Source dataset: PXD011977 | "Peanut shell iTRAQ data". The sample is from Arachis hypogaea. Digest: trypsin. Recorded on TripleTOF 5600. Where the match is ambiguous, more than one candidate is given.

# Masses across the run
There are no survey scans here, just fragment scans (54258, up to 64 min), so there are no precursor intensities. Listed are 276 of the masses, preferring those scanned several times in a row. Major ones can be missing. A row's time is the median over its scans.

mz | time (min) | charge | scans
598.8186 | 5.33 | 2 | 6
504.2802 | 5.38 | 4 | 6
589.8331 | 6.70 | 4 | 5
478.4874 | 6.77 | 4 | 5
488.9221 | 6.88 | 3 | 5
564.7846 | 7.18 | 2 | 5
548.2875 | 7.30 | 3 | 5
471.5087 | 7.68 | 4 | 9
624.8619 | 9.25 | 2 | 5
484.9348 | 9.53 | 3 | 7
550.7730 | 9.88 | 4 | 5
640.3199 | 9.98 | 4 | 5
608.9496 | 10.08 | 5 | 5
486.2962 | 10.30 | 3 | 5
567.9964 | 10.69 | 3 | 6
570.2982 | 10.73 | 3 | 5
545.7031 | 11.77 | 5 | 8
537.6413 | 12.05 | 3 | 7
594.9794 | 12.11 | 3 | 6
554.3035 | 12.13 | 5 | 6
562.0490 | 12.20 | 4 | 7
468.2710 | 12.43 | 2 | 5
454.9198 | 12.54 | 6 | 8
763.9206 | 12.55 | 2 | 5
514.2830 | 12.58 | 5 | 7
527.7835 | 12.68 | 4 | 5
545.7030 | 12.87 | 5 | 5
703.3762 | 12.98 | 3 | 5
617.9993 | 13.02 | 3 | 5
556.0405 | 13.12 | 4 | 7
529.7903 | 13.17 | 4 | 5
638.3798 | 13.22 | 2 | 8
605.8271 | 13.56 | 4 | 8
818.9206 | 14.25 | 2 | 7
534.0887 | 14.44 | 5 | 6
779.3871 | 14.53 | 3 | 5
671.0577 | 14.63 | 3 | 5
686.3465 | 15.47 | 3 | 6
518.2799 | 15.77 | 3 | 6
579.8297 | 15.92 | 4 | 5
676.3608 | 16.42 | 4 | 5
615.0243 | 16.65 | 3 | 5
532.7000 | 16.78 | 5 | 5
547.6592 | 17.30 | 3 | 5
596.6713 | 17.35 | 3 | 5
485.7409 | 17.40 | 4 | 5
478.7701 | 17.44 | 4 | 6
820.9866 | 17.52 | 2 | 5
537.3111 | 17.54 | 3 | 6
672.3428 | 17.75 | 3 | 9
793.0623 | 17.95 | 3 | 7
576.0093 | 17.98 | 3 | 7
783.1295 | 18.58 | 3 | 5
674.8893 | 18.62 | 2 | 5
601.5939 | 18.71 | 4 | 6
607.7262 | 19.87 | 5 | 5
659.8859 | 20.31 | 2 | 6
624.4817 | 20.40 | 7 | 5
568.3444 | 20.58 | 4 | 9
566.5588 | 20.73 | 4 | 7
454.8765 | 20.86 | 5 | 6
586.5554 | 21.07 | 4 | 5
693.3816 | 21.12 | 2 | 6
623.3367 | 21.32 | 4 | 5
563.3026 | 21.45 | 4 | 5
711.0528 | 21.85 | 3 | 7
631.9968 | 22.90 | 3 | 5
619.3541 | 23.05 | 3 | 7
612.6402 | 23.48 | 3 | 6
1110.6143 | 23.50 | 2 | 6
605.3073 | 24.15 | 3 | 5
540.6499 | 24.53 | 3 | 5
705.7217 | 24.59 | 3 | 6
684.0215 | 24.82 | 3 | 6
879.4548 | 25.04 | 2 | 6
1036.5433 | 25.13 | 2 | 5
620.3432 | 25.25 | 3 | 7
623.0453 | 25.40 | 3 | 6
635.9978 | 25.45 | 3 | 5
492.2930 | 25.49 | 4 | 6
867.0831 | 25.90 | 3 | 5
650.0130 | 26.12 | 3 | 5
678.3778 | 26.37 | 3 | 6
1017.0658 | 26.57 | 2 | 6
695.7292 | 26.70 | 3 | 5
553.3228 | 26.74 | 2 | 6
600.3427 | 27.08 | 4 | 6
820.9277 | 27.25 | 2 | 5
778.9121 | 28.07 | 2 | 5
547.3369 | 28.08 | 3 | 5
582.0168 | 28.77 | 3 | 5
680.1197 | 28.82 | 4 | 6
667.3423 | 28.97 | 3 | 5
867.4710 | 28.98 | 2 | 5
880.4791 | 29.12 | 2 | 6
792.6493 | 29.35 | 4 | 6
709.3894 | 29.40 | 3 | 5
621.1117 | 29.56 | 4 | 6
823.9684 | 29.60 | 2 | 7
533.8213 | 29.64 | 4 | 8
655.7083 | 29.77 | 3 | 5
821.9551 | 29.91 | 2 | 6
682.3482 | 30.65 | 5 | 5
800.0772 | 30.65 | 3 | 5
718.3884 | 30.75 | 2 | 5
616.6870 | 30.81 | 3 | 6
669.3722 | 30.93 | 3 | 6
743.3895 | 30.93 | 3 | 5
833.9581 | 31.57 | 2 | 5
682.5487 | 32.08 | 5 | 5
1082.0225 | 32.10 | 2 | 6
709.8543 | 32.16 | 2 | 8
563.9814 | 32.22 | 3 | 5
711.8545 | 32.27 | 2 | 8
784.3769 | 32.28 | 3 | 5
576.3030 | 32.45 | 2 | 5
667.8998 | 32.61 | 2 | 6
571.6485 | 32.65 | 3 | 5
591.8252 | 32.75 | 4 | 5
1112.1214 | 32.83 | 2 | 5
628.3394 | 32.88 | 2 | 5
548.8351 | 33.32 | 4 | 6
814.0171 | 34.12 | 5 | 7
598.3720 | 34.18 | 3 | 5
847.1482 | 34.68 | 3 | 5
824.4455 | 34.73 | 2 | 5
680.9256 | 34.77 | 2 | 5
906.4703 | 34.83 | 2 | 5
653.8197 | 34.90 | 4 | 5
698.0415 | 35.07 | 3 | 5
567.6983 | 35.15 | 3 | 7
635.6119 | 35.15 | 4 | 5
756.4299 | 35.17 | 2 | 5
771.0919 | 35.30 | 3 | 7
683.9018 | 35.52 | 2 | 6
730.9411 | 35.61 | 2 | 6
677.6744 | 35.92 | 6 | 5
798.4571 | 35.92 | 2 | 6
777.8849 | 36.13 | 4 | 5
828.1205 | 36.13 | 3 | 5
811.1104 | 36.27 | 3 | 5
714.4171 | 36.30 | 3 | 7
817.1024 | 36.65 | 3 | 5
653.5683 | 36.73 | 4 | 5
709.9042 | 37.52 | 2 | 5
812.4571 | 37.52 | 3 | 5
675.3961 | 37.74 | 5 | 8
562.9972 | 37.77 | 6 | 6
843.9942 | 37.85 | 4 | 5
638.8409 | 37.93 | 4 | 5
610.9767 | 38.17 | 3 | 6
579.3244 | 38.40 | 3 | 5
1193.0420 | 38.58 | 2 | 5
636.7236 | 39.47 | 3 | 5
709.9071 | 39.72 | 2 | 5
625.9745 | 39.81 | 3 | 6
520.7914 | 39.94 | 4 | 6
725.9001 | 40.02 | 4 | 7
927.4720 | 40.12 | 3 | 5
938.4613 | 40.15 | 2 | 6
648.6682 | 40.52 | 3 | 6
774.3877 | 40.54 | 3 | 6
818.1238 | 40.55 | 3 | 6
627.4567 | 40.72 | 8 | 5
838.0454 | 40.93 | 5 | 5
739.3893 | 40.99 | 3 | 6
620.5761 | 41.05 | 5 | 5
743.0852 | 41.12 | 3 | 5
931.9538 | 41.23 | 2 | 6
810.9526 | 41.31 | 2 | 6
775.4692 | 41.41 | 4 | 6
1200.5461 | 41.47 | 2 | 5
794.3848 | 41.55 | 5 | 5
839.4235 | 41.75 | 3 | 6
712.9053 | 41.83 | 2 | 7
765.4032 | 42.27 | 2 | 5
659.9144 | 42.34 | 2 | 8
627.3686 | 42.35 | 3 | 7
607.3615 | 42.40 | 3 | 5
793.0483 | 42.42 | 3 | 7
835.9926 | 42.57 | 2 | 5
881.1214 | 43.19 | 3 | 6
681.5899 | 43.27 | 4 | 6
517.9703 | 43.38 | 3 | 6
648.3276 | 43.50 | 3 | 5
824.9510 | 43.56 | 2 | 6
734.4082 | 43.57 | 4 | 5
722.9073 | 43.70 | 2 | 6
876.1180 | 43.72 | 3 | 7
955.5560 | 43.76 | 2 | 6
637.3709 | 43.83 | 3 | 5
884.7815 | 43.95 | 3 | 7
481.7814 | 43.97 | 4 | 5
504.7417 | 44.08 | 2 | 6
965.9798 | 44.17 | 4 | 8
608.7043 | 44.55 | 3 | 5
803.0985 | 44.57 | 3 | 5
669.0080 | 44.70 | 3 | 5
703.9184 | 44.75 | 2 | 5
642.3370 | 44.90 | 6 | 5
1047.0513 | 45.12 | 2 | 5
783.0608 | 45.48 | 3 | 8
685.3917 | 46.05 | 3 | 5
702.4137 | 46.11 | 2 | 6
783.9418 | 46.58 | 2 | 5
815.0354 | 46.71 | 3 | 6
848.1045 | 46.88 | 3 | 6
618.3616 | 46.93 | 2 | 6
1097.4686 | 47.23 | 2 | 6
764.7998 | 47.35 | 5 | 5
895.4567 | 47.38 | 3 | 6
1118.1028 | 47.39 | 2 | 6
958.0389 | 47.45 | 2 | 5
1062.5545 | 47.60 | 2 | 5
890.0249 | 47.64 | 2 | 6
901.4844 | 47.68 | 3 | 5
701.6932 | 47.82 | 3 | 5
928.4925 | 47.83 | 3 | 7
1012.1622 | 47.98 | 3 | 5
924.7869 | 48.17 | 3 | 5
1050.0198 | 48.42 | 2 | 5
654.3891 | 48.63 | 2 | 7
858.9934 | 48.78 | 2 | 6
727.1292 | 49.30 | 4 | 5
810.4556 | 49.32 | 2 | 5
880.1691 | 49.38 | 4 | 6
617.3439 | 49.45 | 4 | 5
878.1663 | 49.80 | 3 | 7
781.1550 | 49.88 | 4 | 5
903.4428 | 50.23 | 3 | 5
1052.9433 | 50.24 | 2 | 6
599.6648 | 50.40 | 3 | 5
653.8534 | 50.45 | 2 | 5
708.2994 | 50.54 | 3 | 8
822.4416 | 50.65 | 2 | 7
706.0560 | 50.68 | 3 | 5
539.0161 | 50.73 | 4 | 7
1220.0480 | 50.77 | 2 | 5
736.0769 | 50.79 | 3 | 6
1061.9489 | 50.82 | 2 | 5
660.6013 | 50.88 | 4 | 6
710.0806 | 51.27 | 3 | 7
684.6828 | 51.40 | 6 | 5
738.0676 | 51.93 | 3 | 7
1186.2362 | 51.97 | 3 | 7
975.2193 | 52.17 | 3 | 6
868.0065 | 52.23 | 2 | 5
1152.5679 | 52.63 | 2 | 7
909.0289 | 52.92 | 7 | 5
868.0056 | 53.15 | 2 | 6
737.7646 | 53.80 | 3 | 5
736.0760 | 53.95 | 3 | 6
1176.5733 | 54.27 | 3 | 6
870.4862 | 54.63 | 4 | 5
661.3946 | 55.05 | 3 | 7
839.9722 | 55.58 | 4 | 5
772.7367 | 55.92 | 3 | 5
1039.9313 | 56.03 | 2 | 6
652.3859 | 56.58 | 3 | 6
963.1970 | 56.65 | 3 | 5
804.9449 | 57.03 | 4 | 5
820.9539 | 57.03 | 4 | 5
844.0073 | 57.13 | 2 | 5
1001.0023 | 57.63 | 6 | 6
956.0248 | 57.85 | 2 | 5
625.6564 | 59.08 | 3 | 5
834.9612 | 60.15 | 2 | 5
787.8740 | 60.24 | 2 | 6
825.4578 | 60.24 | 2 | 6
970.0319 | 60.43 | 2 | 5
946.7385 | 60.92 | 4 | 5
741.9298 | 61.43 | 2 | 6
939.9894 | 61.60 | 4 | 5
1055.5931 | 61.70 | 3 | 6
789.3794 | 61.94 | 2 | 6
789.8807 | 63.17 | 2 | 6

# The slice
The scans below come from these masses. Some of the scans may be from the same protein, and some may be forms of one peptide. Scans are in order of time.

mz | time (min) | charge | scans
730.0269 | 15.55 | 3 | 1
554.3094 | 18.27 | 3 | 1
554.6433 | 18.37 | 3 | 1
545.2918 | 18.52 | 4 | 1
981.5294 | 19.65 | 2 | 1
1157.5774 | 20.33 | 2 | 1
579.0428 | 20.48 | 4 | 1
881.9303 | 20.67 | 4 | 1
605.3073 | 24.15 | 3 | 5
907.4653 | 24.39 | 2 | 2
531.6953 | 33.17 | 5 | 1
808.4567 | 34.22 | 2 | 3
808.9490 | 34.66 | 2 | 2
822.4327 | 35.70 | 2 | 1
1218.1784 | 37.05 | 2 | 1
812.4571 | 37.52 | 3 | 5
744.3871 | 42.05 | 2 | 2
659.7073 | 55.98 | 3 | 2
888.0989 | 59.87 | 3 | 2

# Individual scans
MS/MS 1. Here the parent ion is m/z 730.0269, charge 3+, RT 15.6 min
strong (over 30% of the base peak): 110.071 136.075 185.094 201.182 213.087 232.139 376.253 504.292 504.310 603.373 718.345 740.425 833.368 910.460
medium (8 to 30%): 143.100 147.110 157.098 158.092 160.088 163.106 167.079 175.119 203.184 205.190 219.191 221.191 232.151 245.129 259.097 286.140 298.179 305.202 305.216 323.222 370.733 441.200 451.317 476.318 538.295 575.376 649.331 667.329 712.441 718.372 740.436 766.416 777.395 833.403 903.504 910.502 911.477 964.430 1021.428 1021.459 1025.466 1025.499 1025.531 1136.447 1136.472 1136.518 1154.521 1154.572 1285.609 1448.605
Peak assignments: 175.119 -> y1 +R, 538.295 -> y4 +IYS, 667.329 -> y5 +E, 766.416 -> y6 +V, 910.460 -> y8 +GS, 1025.499 -> y9 +N[Deamidated], 1154.521 -> y10 +E, 376.253 -> b1 +[iTRAQ8plex]-A, 504.310 -> b2 +Q, 603.373 -> b3 +V, 740.436 -> b4 +H, 903.504 -> b5 +Y, 158.092 -> y1-NH3, 245.129 -> y2-NH3, 649.331 -> y5-H2O, 1136.518 -> y10-H2O, 476.318 -> a2, 575.376 -> a3, 712.441 -> a4, 110.071 -> immonium H, 136.075 -> immonium Y
Matches:
1) [iTRAQ8plex]-AQVHYMEN[Deamidated]GSVEIYSR | 99%
Protein: DNA ligase (Ahy_B03g068584, A0A445AAD1)

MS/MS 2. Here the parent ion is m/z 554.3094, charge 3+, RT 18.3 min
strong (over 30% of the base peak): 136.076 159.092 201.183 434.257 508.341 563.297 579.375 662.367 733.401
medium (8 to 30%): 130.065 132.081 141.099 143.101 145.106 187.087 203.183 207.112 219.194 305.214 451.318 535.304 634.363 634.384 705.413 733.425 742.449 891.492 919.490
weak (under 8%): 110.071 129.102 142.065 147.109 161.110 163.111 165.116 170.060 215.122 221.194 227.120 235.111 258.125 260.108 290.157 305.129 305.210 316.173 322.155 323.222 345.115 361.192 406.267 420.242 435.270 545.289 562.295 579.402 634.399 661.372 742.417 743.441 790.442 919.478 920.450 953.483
Peak assignments: 451.318 -> y1 +K[iTRAQ8plex], 508.341 -> y2 +G, 579.375 -> y3 +A, 742.449 -> y4 +Y, 434.257 -> b1 +[iTRAQ8plex]-E, 563.297 -> b2 +E, 662.367 -> b3 +V, 733.401 -> b4 +A, 919.478 -> b5 +W, 545.289 -> b2-H2O, 406.267 -> a1, 535.304 -> a2, 634.363 -> a3, 705.413 -> a4, 891.492 -> a5, 258.125 -> internal AW, 136.076 -> immonium Y, 159.092 -> immonium W, 305.214 -> tag ion
Matches:
1) [iTRAQ8plex]-EEVAWYAGK[iTRAQ8plex] | 99%
Protein: 60S ribosomal protein (Ahy_B07g087851, A0A444YD31)

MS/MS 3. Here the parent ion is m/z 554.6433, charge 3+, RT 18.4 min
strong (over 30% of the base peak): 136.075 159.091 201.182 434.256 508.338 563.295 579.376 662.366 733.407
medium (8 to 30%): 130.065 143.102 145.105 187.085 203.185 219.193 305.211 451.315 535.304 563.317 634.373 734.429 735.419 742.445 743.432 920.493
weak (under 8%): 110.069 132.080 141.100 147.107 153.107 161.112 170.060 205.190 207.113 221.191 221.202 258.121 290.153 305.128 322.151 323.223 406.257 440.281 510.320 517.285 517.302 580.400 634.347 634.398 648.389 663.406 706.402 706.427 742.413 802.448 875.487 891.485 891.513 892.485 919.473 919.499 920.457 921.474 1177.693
Peak assignments: 451.315 -> y1 +K[iTRAQ8plex], 508.338 -> y2 +G, 579.376 -> y3 +A, 742.445 -> y4 +Y, 434.256 -> b1 +[iTRAQ8plex]-E, 563.295 -> b2 +E, 662.366 -> b3 +V, 733.407 -> b4 +A, 919.473 -> b5 +W, 406.257 -> a1, 535.304 -> a2, 634.373 -> a3, 891.485 -> a5, 258.121 -> internal AW, 136.075 -> immonium Y, 159.091 -> immonium W, 305.211 -> tag ion, 892.485 -> a5 iso1
Matches:
1) [iTRAQ8plex]-EEVAWYAGK[iTRAQ8plex] isolated at M+1 | 99%
Protein: 60S ribosomal protein (Ahy_B07g087851, A0A444YD31)

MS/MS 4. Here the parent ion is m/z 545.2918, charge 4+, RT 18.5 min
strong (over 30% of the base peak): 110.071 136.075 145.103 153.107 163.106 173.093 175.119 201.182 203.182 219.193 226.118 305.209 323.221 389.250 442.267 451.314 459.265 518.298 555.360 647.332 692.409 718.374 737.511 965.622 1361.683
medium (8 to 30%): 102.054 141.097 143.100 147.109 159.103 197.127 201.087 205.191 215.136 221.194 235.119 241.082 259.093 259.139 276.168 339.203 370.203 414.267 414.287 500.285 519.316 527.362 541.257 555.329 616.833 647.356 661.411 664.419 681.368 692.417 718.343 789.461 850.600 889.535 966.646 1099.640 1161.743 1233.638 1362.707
Peak assignments: 175.119 -> y1 +R, 276.168 -> y2 +T, 389.250 -> y3 +L, 518.298 -> y4 +E, 647.332 -> y5 +E, 718.374 -> y6 +A, 442.267 -> b1 +[iTRAQ8plex]-H, 555.360 -> b2 +I, 692.417 -> b3 +H, 789.461 -> b4 +P, 459.265 -> b5^2+ +Q, 616.833 -> b8^2+ +LSD, 681.368 -> b9^2+ +E, 259.139 -> y2-NH3, 500.285 -> y4-H2O, 1099.640 -> b7-H2O, 527.362 -> a2, 664.419 -> a3, 339.203 -> internal PQL, 541.257 -> internal PQLSD, 102.054 -> immonium E, 110.071 -> immonium H
Matches:
1) [iTRAQ8plex]-HIHPQLSDEVAEELTR | 99%
Protein: DNA replication licensing factor MCM4 (Ahy_B03g068059, A0A445A8R9)

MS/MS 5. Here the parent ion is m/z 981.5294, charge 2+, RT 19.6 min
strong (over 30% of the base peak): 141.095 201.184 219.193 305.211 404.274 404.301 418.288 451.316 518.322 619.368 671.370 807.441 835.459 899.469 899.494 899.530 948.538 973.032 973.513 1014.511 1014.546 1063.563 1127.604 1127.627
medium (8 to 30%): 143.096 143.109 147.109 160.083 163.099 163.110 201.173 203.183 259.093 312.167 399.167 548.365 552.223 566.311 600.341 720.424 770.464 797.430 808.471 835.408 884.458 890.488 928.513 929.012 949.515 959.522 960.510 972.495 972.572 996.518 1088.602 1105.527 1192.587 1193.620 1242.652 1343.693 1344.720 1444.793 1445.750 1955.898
Peak assignments: 600.341 -> y6, 770.464 -> y8 +VA, 899.494 -> y9 +E, 1014.511 -> y10 +N[Deamidated], 1127.604 -> y11 +L, 1242.652 -> y12 +D, 1343.693 -> y13 +T, 404.274 -> b1 +[iTRAQ8plex]-V, 518.322 -> b2 +N, 619.368 -> b3 +T, 720.424 -> b4 +T, 835.459 -> b5 +D, 948.538 -> b6 +L, 1063.563 -> b7 +N[Deamidated], 1192.587 -> b8 +E, 312.167 -> y3-NH3, 996.518 -> y10-H2O, 1344.720 -> b10-H2O, 973.032 -> precursor-NH3^2+, 305.211 -> tag ion
Matches:
1) [iTRAQ8plex]-VNTTDLN[Deamidated]EVASAIGPR | 99%
Protein: Cystathionine beta-lyase, chloroplastic (Ahy_A06g026877, A0A445CM19)

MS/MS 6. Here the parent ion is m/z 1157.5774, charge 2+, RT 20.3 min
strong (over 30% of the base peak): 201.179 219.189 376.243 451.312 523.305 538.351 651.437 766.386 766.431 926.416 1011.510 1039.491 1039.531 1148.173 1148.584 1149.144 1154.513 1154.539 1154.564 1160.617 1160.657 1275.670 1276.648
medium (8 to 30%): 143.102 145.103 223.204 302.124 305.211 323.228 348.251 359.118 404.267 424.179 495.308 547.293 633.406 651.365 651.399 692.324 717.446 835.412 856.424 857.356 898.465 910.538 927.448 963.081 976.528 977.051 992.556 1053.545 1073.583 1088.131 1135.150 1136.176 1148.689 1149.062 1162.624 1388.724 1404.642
Peak assignments: 451.312 -> y1 +K[iTRAQ8plex], 538.351 -> y2 +S, 651.437 -> y3 +I, 1073.583 -> y7, 1160.617 -> y8 +S, 1388.724 -> y10 +IN[Deamidated], 376.243 -> b1 +[iTRAQ8plex]-A, 651.365 -> b3 +FQ, 1039.531 -> b6 +DC[Carbamidomethyl]I, 1154.539 -> b7 +N[Deamidated], 1404.642 -> b9 +SY, 348.251 -> a1, 1148.584 -> precursor-H2O^2+, 1149.062 -> precursor-NH3^2+, 305.211 -> tag ion
Matches:
1) [iTRAQ8plex]-AFQDC[Carbamidomethyl]IN[Deamidated]SYGSDISK[iTRAQ8plex] | 99%
Protein: CHCH domain-containing protein (Ahy_B10g101192, A0A444WYV8)

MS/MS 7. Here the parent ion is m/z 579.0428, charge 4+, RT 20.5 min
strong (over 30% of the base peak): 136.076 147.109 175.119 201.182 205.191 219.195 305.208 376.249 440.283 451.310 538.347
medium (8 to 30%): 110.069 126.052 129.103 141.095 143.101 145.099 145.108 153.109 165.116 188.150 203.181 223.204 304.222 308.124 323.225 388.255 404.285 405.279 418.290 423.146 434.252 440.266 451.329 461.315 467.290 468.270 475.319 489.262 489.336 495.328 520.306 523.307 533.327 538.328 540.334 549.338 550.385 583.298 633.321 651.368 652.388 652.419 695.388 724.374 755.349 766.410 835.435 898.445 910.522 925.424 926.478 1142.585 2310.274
Against scan 6, this peptide measures about 1.00 Da lighter. The peaks in common include scan 6's b1, b3, y1 and y2.
Peak assignments: 451.310 -> y1 +K[iTRAQ8plex], 538.347 -> y2 +S, 910.522 -> y6, 376.249 -> b1 +[iTRAQ8plex]-A, 651.368 -> b3 +FQ, 766.410 -> b4 +D, 1142.585 -> y8-H2O, 495.328 -> a2, 308.124 -> internal SYG, 423.146 -> internal YGSD, 136.076 -> immonium Y
Matches:
1) [iTRAQ8plex]-AFQDC[Carbamidomethyl]INSYGSDISK[iTRAQ8plex] | 90%
Protein: CHCH domain-containing protein (Ahy_B10g101192, A0A444WYV8)

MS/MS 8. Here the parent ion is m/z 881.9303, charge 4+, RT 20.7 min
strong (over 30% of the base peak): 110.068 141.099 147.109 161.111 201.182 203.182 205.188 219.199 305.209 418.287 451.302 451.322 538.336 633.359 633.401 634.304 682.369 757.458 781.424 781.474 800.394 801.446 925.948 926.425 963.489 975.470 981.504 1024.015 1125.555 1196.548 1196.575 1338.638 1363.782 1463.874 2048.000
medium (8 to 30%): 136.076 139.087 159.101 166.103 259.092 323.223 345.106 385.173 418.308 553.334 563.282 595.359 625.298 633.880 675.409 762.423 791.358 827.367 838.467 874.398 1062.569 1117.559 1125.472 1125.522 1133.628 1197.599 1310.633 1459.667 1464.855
Peak assignments: 451.322 -> y1 +K[iTRAQ8plex], 675.409 -> y3 +HS, 1062.569 -> y6 +C[Carbamidomethyl]NI, 553.334 -> b2 +[iTRAQ8plex]-TF, 682.369 -> b3 +E, 838.467 -> b5 +VG, 110.068 -> immonium H
Matches:
1) [iTRAQ8plex]-TFEVGGNDAAAAAPVPTANSMDAC[Carbamidomethyl]NIHSK[iTRAQ8plex] | 60%
Protein: CHCH domain-containing protein (Ahy_B10g101192, A0A444WYV8), if the peptide is right

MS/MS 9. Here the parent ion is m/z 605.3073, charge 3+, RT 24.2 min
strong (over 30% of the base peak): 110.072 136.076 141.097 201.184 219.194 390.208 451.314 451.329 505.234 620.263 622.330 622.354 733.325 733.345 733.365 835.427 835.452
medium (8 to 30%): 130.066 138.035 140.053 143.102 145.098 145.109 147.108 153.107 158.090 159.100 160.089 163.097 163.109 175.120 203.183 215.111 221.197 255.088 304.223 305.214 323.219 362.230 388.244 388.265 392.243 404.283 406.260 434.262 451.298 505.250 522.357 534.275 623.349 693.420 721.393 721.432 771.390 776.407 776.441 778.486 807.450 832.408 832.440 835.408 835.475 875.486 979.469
Peak assignments: 175.120 -> y1 +R, 390.208 -> y4 +GTG, 505.234 -> y5 +D, 620.263 -> y6 +D, 733.345 -> y7 +L, 832.408 -> y8 +V, 979.469 -> y9 +F, 406.260 -> b1 +[iTRAQ8plex]-T, 622.330 -> b3 +TD, 721.393 -> b4 +V, 835.452 -> b5 +N, 158.090 -> y1-NH3, 215.111 -> y2-NH3, 807.450 -> a5
Matches:
1) [iTRAQ8plex]-TTDVNFVLDDGTGR | 99%
Protein: Replication protein A C-terminal domain-containing protein (Ahy_B06g085469, A0A444YUM3)

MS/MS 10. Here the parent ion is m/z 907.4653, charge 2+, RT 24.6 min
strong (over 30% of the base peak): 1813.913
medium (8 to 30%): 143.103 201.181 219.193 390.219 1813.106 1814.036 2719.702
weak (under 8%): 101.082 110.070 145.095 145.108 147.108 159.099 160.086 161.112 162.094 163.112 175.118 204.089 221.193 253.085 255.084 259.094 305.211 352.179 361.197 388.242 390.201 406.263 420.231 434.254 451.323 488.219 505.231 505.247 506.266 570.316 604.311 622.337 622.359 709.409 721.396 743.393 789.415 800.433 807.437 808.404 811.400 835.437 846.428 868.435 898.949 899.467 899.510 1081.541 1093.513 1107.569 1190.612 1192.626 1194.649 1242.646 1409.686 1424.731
The same neutral mass as scan 9, at another charge and at about the same time. The peaks in common include that scan's b1, b3, b4, b5, y1, y4 and y5.
Peak assignments: 175.118 -> y1 +R, 390.201 -> y4 +GTG, 505.231 -> y5 +D, 1093.513 -> y10, 406.263 -> b1 +[iTRAQ8plex]-T, 622.337 -> b3 +TD, 721.396 -> b4 +V, 835.437 -> b5 +N, 1194.649 -> b8 +FVL, 1424.731 -> b10 +DD, 488.219 -> y5-NH3, 604.311 -> b3-H2O, 898.949 -> precursor-NH3^2+, 1813.913 -> precursor, 305.211 -> tag ion
Matches:
1) [iTRAQ8plex]-TTDVNFVLDDGTGR | 90%
Protein: Replication protein A C-terminal domain-containing protein (Ahy_B06g085469, A0A444YUM3)

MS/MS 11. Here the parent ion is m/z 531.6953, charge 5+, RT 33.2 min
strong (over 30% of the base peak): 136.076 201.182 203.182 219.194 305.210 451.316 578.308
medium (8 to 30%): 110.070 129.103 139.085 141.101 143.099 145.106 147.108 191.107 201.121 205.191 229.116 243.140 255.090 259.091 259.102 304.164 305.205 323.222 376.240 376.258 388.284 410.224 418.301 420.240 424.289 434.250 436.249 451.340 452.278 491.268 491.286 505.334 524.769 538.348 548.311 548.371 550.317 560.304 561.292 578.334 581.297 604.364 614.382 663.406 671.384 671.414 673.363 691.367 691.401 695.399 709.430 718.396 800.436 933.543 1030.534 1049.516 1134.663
Peak assignments: 304.164 -> y2 +ER, 1134.663 -> y7, 452.278 -> b1 +[iTRAQ8plex]-F, 709.430 -> b4 +ISG, 524.769 -> b7^2+ +HSD, 933.543 -> y5-NH3, 691.401 -> b4-H2O, 1030.534 -> b7-H2O, 424.289 -> a1, 110.070 -> immonium H, 305.210 -> tag ion
Matches:
1) [iTRAQ8plex]-FISGHSDIMAGVLAVK[iTRAQ8plex]DER isolated at M+1 | 25%
2) [iTRAQ8plex]-EGSQVC[Carbamidomethyl]PQC[Carbamidomethyl]K[iTRAQ8plex]TRYK[iTRAQ8plex] isolated at M+1 | 5%
More than one sequence is compatible with the scan.
Protein: Cystathionine beta-lyase, chloroplastic (Ahy_A06g026877, A0A445CM19), if the peptide is right

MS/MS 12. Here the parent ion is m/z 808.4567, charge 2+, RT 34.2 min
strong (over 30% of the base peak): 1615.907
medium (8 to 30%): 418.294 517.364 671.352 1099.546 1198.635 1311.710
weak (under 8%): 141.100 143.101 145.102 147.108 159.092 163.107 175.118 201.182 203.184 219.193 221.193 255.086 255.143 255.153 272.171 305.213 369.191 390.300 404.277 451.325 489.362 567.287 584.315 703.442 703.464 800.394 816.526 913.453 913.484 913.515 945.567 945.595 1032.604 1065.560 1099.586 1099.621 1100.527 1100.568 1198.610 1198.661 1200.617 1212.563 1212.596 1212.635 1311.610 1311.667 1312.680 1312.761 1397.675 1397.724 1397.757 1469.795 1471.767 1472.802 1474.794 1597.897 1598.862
Peak assignments: 175.118 -> y1 +R, 272.171 -> y2 +P, 584.315 -> y5 +PTN, 671.352 -> y6 +S, 800.394 -> y7 +E, 913.484 -> y8 +L, 1099.546 -> y9 +W, 1198.610 -> y10 +V, 418.294 -> b1 +[iTRAQ8plex]-L, 517.364 -> b2 +V, 703.442 -> b3 +W, 816.526 -> b4 +L, 945.567 -> b5 +E, 1032.604 -> b6 +S, 255.143 -> y2-NH3, 369.191 -> y3-NH3, 567.287 -> y5-NH3, 390.300 -> a1, 489.362 -> a2, 1615.907 -> precursor, 159.092 -> immonium W, 305.213 -> tag ion
Matches:
1) [iTRAQ8plex]-LVWLESPTNPR | 99%
Protein: Cystathionine beta-lyase, chloroplastic (Ahy_A06g026877, A0A445CM19)

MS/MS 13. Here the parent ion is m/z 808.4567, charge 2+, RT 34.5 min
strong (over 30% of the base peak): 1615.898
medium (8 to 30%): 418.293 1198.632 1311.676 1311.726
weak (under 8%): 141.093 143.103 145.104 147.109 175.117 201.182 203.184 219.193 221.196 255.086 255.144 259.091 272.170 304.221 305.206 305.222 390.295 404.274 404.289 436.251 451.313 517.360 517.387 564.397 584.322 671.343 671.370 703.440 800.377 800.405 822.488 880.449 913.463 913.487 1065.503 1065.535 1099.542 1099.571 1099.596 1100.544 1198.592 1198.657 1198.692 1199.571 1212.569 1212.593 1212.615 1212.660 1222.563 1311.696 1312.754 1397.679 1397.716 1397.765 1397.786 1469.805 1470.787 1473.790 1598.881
The same precursor as scan 12 and at about the same time. Shared peaks include that scan's b1, b2, b3, y1, y2, y6, y7 and y9.
Peak assignments: 175.117 -> y1 +R, 272.170 -> y2 +P, 671.343 -> y6, 800.377 -> y7 +E, 913.463 -> y8 +L, 1099.542 -> y9 +W, 418.293 -> b1 +[iTRAQ8plex]-L, 517.360 -> b2 +V, 703.440 -> b3 +W, 255.144 -> y2-NH3, 390.295 -> a1, 1615.898 -> precursor
Matches:
1) [iTRAQ8plex]-LVWLESPTNPR | 99%
Protein: Cystathionine beta-lyase, chloroplastic (Ahy_A06g026877, A0A445CM19)

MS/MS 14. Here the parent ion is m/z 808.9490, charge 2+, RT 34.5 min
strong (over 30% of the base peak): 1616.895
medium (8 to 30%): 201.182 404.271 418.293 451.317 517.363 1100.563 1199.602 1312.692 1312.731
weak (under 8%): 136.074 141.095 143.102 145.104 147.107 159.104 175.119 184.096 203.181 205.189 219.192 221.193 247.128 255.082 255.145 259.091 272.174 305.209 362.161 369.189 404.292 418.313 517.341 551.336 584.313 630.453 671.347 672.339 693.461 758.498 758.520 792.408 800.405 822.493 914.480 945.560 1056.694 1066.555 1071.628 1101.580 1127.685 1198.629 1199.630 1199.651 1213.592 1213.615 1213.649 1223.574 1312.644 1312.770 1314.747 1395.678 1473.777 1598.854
Peak assignments: none made
Matches: no reliable match

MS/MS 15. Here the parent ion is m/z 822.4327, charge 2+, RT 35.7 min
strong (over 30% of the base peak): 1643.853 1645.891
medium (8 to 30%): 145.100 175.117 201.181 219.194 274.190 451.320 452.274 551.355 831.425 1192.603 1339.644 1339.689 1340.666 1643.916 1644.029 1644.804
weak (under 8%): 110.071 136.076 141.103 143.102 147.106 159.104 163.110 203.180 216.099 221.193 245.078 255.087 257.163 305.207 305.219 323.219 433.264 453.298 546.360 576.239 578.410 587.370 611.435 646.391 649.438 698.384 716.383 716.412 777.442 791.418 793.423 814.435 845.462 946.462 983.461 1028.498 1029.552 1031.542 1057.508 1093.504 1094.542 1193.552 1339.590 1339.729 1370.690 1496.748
Peak assignments: 175.117 -> y1 +R, 274.190 -> y2 +V, 716.383 -> y6, 831.425 -> y7 +D, 946.462 -> y8 +D, 1093.504 -> y9 +F, 1192.603 -> y10 +V, 452.274 -> b1 +[iTRAQ8plex]-F, 551.355 -> b2 +V, 1057.508 -> b6, 1370.690 -> b9 +ALE, 257.163 -> y2-NH3, 698.384 -> y6-H2O
Matches:
1) [iTRAQ8plex]-FVFDDEALEVR | 99%
Protein: DUF3119 family protein (Ahy_B03g065636, A0A445A216)

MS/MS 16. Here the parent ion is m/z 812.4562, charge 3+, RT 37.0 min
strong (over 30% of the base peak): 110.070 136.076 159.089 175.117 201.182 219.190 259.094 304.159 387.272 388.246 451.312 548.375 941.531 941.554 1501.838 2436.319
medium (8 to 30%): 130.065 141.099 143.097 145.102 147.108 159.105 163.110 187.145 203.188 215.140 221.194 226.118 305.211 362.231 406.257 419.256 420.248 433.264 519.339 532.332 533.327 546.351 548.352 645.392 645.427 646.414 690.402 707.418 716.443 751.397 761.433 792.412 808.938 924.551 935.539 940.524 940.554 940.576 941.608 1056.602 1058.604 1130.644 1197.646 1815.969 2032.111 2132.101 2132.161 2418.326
Peak assignments: 451.312 -> y1 +K[iTRAQ8plex], 419.256 -> b1 +[iTRAQ8plex]-N, 690.402 -> b4 +ALS, 761.433 -> b5 +A, 1815.969 -> y14-NH3, 305.211 -> tag ion
Matches:
1) [iTRAQ8plex]-NALSAFQQTFVVSDATK[iTRAQ8plex] | 55%
Protein: non-specific serine/threonine protein kinase (Ahy_A08g039237, A0A445BVP3), if the peptide is right

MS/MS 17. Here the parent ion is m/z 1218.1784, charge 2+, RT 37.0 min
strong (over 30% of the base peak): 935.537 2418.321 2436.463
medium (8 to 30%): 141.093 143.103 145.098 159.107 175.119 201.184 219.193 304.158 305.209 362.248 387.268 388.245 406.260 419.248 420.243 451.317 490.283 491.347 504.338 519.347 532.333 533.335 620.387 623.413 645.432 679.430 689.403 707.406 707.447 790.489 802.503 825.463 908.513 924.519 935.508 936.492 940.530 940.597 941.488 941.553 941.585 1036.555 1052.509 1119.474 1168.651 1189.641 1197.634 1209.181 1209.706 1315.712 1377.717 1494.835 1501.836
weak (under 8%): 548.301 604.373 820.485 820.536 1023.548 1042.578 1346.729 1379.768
Peak assignments: 451.317 -> y1 +K[iTRAQ8plex], 623.413 -> y3 +AT, 825.463 -> y5 +SD, 924.519 -> y6 +V, 419.248 -> b1 +[iTRAQ8plex]-N, 490.283 -> b2 +A, 908.513 -> b6, 1036.555 -> b7 +Q, 1209.181 -> precursor-H2O^2+, 305.209 -> tag ion
Matches:
1) [iTRAQ8plex]-NALSAFQQTFVVSDATK[iTRAQ8plex] | 90%
Protein: non-specific serine/threonine protein kinase (Ahy_A08g039237, A0A445BVP3)

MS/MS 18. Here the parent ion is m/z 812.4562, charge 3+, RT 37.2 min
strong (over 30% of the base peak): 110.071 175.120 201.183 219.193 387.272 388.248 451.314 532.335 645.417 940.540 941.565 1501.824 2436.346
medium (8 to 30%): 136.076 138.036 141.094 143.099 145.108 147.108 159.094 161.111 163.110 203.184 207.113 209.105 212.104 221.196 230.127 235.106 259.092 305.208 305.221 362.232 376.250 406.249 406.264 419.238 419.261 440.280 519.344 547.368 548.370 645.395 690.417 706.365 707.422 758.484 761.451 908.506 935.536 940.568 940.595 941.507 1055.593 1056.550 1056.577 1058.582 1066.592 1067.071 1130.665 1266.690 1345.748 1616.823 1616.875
Peak assignments: 451.314 -> y1 +K[iTRAQ8plex], 419.261 -> b1 +[iTRAQ8plex]-N, 690.417 -> b4 +ALS, 761.451 -> b5 +A, 908.506 -> b6 +F
Matches:
1) [iTRAQ8plex]-NALSAFQQTFVVSDATK[iTRAQ8plex] | 60%
Protein: non-specific serine/threonine protein kinase (Ahy_A08g039237, A0A445BVP3), if the peptide is right

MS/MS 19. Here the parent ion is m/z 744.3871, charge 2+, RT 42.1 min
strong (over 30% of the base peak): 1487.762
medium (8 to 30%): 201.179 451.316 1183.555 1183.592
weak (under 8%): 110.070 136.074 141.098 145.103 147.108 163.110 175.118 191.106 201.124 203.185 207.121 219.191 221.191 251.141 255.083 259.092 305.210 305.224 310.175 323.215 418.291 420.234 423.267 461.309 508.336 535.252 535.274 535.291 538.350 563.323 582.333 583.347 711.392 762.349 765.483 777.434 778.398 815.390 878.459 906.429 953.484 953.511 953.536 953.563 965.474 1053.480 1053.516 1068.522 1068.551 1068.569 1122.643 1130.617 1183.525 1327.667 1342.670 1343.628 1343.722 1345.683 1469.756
Peak assignments: 175.118 -> y1 +R, 582.333 -> y4 +FIF, 711.392 -> y5 +E, 953.511 -> y7 +IE, 1068.522 -> y8 +D, 420.234 -> b1 +[iTRAQ8plex]-D, 535.274 -> b2 +D, 906.429 -> b5 +IEE, 1053.516 -> b6 +F, 1487.762 -> precursor, 305.210 -> tag ion
Matches:
1) [iTRAQ8plex]-DDIEEFIFR | 90%
Protein: TLDc domain-containing protein (Ahy_A06g028315, A0A445CQS7)

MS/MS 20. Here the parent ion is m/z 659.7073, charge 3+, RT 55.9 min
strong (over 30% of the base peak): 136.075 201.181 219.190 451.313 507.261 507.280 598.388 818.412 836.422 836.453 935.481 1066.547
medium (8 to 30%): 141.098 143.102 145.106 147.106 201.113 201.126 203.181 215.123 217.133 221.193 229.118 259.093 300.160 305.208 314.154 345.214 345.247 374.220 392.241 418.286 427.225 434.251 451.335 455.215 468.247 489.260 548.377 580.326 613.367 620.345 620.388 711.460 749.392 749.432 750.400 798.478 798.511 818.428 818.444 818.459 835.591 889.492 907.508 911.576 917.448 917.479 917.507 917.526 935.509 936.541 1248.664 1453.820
Peak assignments: 451.313 -> y1 +K[iTRAQ8plex], 598.388 -> y2 +F, 711.460 -> y3 +I, 798.511 -> y4 +S, 911.576 -> y5 +I, 392.241 -> b1 +[iTRAQ8plex]-S, 507.280 -> b2 +D, 620.345 -> b3 +L, 749.392 -> b4 +E, 836.422 -> b5 +S, 935.509 -> b6 +V, 1066.547 -> b7 +M, 1453.820 -> y10-NH3, 489.260 -> b2-H2O, 818.412 -> b5-H2O, 917.479 -> b6-H2O, 1248.664 -> b9-H2O, 305.208 -> tag ion
Matches:
1) [iTRAQ8plex]-SDLESVMISIFK[iTRAQ8plex] | 99%
Protein: TLDc domain-containing protein (Ahy_A06g028315, A0A445CQS7)

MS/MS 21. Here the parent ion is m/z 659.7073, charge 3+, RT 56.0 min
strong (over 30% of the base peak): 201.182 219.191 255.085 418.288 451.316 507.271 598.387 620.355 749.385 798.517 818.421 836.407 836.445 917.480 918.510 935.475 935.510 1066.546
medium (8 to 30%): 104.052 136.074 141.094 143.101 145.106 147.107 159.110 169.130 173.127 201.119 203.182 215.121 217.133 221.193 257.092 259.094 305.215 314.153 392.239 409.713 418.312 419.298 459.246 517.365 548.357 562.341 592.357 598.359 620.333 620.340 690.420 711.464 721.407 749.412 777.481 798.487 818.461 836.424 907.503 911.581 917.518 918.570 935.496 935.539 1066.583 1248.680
The same precursor as scan 20 and at about the same time. The peaks in common include that scan's b5, b6, b7, y1, y2, y3, y4 and y5.
Peak assignments: 451.316 -> y1 +K[iTRAQ8plex], 598.387 -> y2 +F, 711.464 -> y3 +I, 798.517 -> y4 +S, 911.581 -> y5 +I, 392.239 -> b1 +[iTRAQ8plex]-S, 507.271 -> b2 +D, 620.355 -> b3 +L, 749.385 -> b4 +E, 836.424 -> b5 +S, 935.496 -> b6 +V, 1066.546 -> b7 +M, 562.341 -> y7-H2O^2+, 818.421 -> b5-H2O, 917.480 -> b6-H2O, 592.357 -> a3, 907.503 -> a6, 104.052 -> immonium M
Matches:
1) [iTRAQ8plex]-SDLESVMISIFK[iTRAQ8plex] | 99%
Protein: TLDc domain-containing protein (Ahy_A06g028315, A0A445CQS7)

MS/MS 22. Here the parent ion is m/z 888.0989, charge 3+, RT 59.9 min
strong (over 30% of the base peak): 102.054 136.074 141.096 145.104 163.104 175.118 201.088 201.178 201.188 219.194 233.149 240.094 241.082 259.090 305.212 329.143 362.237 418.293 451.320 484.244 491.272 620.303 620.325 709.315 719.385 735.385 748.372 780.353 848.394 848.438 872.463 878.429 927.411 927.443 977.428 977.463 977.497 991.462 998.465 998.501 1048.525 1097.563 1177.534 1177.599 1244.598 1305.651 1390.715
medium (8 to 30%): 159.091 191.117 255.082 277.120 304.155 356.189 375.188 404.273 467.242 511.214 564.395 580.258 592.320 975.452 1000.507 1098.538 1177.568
Peak assignments: 175.118 -> y1 +R, 709.315 -> y5, 780.353 -> y6 +A, 927.411 -> y7 +F, 998.465 -> y8 +A, 1244.598 -> y10 +FV, 418.293 -> b1 +[iTRAQ8plex]-L, 719.385 -> b4 +ADD, 848.438 -> b5 +E, 977.463 -> b6 +E, 1048.525 -> b7 +A, 1177.568 -> b8 +E, 102.054 -> immonium E, 305.212 -> tag ion
Matches:
1) [iTRAQ8plex]-LADDEEAEQLFVAFAEFEER | 99%
Protein: Crooked neck-like protein (Ahy_A07g032393, A0A445C6Q2)

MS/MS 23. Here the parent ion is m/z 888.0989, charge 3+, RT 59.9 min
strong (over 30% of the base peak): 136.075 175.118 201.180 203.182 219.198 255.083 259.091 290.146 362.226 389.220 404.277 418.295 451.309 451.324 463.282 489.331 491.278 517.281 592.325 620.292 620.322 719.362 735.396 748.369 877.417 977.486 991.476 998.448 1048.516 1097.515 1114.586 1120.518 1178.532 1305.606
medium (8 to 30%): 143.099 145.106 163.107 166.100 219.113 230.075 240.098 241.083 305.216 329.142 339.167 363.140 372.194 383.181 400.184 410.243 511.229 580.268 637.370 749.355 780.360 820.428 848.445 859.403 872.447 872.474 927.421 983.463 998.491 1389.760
The same precursor as scan 22 and at about the same time. Shared peaks include that scan's b1, b5, b7, y1, y6, y7 and y8.
Peak assignments: 175.118 -> y1 +R, 580.268 -> y4 +FEE, 780.360 -> y6 +AE, 927.421 -> y7 +F, 998.448 -> y8 +A, 1097.515 -> y9 +V, 418.295 -> b1 +[iTRAQ8plex]-L, 489.331 -> b2 +A, 848.445 -> b5 +DDE, 977.486 -> b6 +E, 1048.516 -> b7 +A, 1305.606 -> b9 +EQ, 820.428 -> a5, 329.142 -> internal AEQ, 389.220 -> internal QLF
Matches:
1) [iTRAQ8plex]-LADDEEAEQLFVAFAEFEER | 99%
Protein: Crooked neck-like protein (Ahy_A07g032393, A0A445C6Q2)

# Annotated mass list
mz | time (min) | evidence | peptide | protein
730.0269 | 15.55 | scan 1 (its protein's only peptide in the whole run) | [iTRAQ8plex]-AQVHYMEN[Deamidated]GSVEIYSR | DNA ligase (A0A445AAD1) (rests on one peptide)
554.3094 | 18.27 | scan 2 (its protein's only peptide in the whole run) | [iTRAQ8plex]-EEVAWYAGK[iTRAQ8plex] | 60S ribosomal protein (A0A444YD31) (rests on one peptide)
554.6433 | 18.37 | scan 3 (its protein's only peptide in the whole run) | [iTRAQ8plex]-EEVAWYAGK[iTRAQ8plex] isolated at M+1 | 60S ribosomal protein (A0A444YD31) (rests on one peptide)
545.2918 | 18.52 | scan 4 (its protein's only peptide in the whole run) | [iTRAQ8plex]-HIHPQLSDEVAEELTR | DNA replication licensing factor MCM4 (A0A445A8R9) (rests on one peptide)
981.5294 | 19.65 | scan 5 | [iTRAQ8plex]-VNTTDLN[Deamidated]EVASAIGPR | Cystathionine beta-lyase, chloroplastic (A0A445CM19)
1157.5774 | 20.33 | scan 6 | [iTRAQ8plex]-AFQDC[Carbamidomethyl]IN[Deamidated]SYGSDISK[iTRAQ8plex] | CHCH domain-containing protein (A0A444WYV8)
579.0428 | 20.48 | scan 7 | [iTRAQ8plex]-AFQDC[Carbamidomethyl]INSYGSDISK[iTRAQ8plex] | CHCH domain-containing protein (A0A444WYV8)
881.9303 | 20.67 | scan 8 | [iTRAQ8plex]-TFEVGGNDAAAAAPVPTANSMDAC[Carbamidomethyl]NIHSK[iTRAQ8plex] (uncertain) | CHCH domain-containing protein (A0A444WYV8), if the peptide is right
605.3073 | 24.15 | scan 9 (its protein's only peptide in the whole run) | [iTRAQ8plex]-TTDVNFVLDDGTGR | Replication protein A C-terminal domain-containing protein (A0A444YUM3) (rests on one peptide)
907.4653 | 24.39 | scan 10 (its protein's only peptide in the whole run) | [iTRAQ8plex]-TTDVNFVLDDGTGR | Replication protein A C-terminal domain-containing protein (A0A444YUM3) (rests on one peptide)
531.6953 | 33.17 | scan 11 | [iTRAQ8plex]-FISGHSDIMAGVLAVK[iTRAQ8plex]DER isolated at M+1 (only a guess) | Cystathionine beta-lyase, chloroplastic (A0A445CM19), if the peptide is right
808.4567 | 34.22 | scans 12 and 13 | [iTRAQ8plex]-LVWLESPTNPR | Cystathionine beta-lyase, chloroplastic (A0A445CM19)
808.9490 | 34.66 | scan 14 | unassigned | -
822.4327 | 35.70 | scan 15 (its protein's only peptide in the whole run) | [iTRAQ8plex]-FVFDDEALEVR | DUF3119 family protein (A0A445A216) (rests on one peptide)
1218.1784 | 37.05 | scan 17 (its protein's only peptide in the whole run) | [iTRAQ8plex]-NALSAFQQTFVVSDATK[iTRAQ8plex] | non-specific serine/threonine protein kinase (A0A445BVP3) (rests on one peptide)
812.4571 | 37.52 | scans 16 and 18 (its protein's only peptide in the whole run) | [iTRAQ8plex]-NALSAFQQTFVVSDATK[iTRAQ8plex] (uncertain) | non-specific serine/threonine protein kinase (A0A445BVP3), if the peptide is right (rests on one peptide)
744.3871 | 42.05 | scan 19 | [iTRAQ8plex]-DDIEEFIFR | TLDc domain-containing protein (A0A445CQS7)
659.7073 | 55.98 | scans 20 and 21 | [iTRAQ8plex]-SDLESVMISIFK[iTRAQ8plex] | TLDc domain-containing protein (A0A445CQS7)
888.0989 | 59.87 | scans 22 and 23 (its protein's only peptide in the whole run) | [iTRAQ8plex]-LADDEEAEQLFVAFAEFEER | Crooked neck-like protein (A0A445C6Q2) (rests on one peptide)

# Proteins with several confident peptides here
- Scans 5, 12 and 13: 2 peptides of Cystathionine beta-lyase, chloroplastic (Ahy_A06g026877, A0A445CM19). These scans cover residues 283-298 and 301-311 of its 861 residues. Scan 11 may belong here too.
- Scans 19, 20 and 21: 2 peptides of TLDc domain-containing protein (Ahy_A06g028315, A0A445CQS7). These scans cover residues 98-106 and 119-130 of its 430 residues.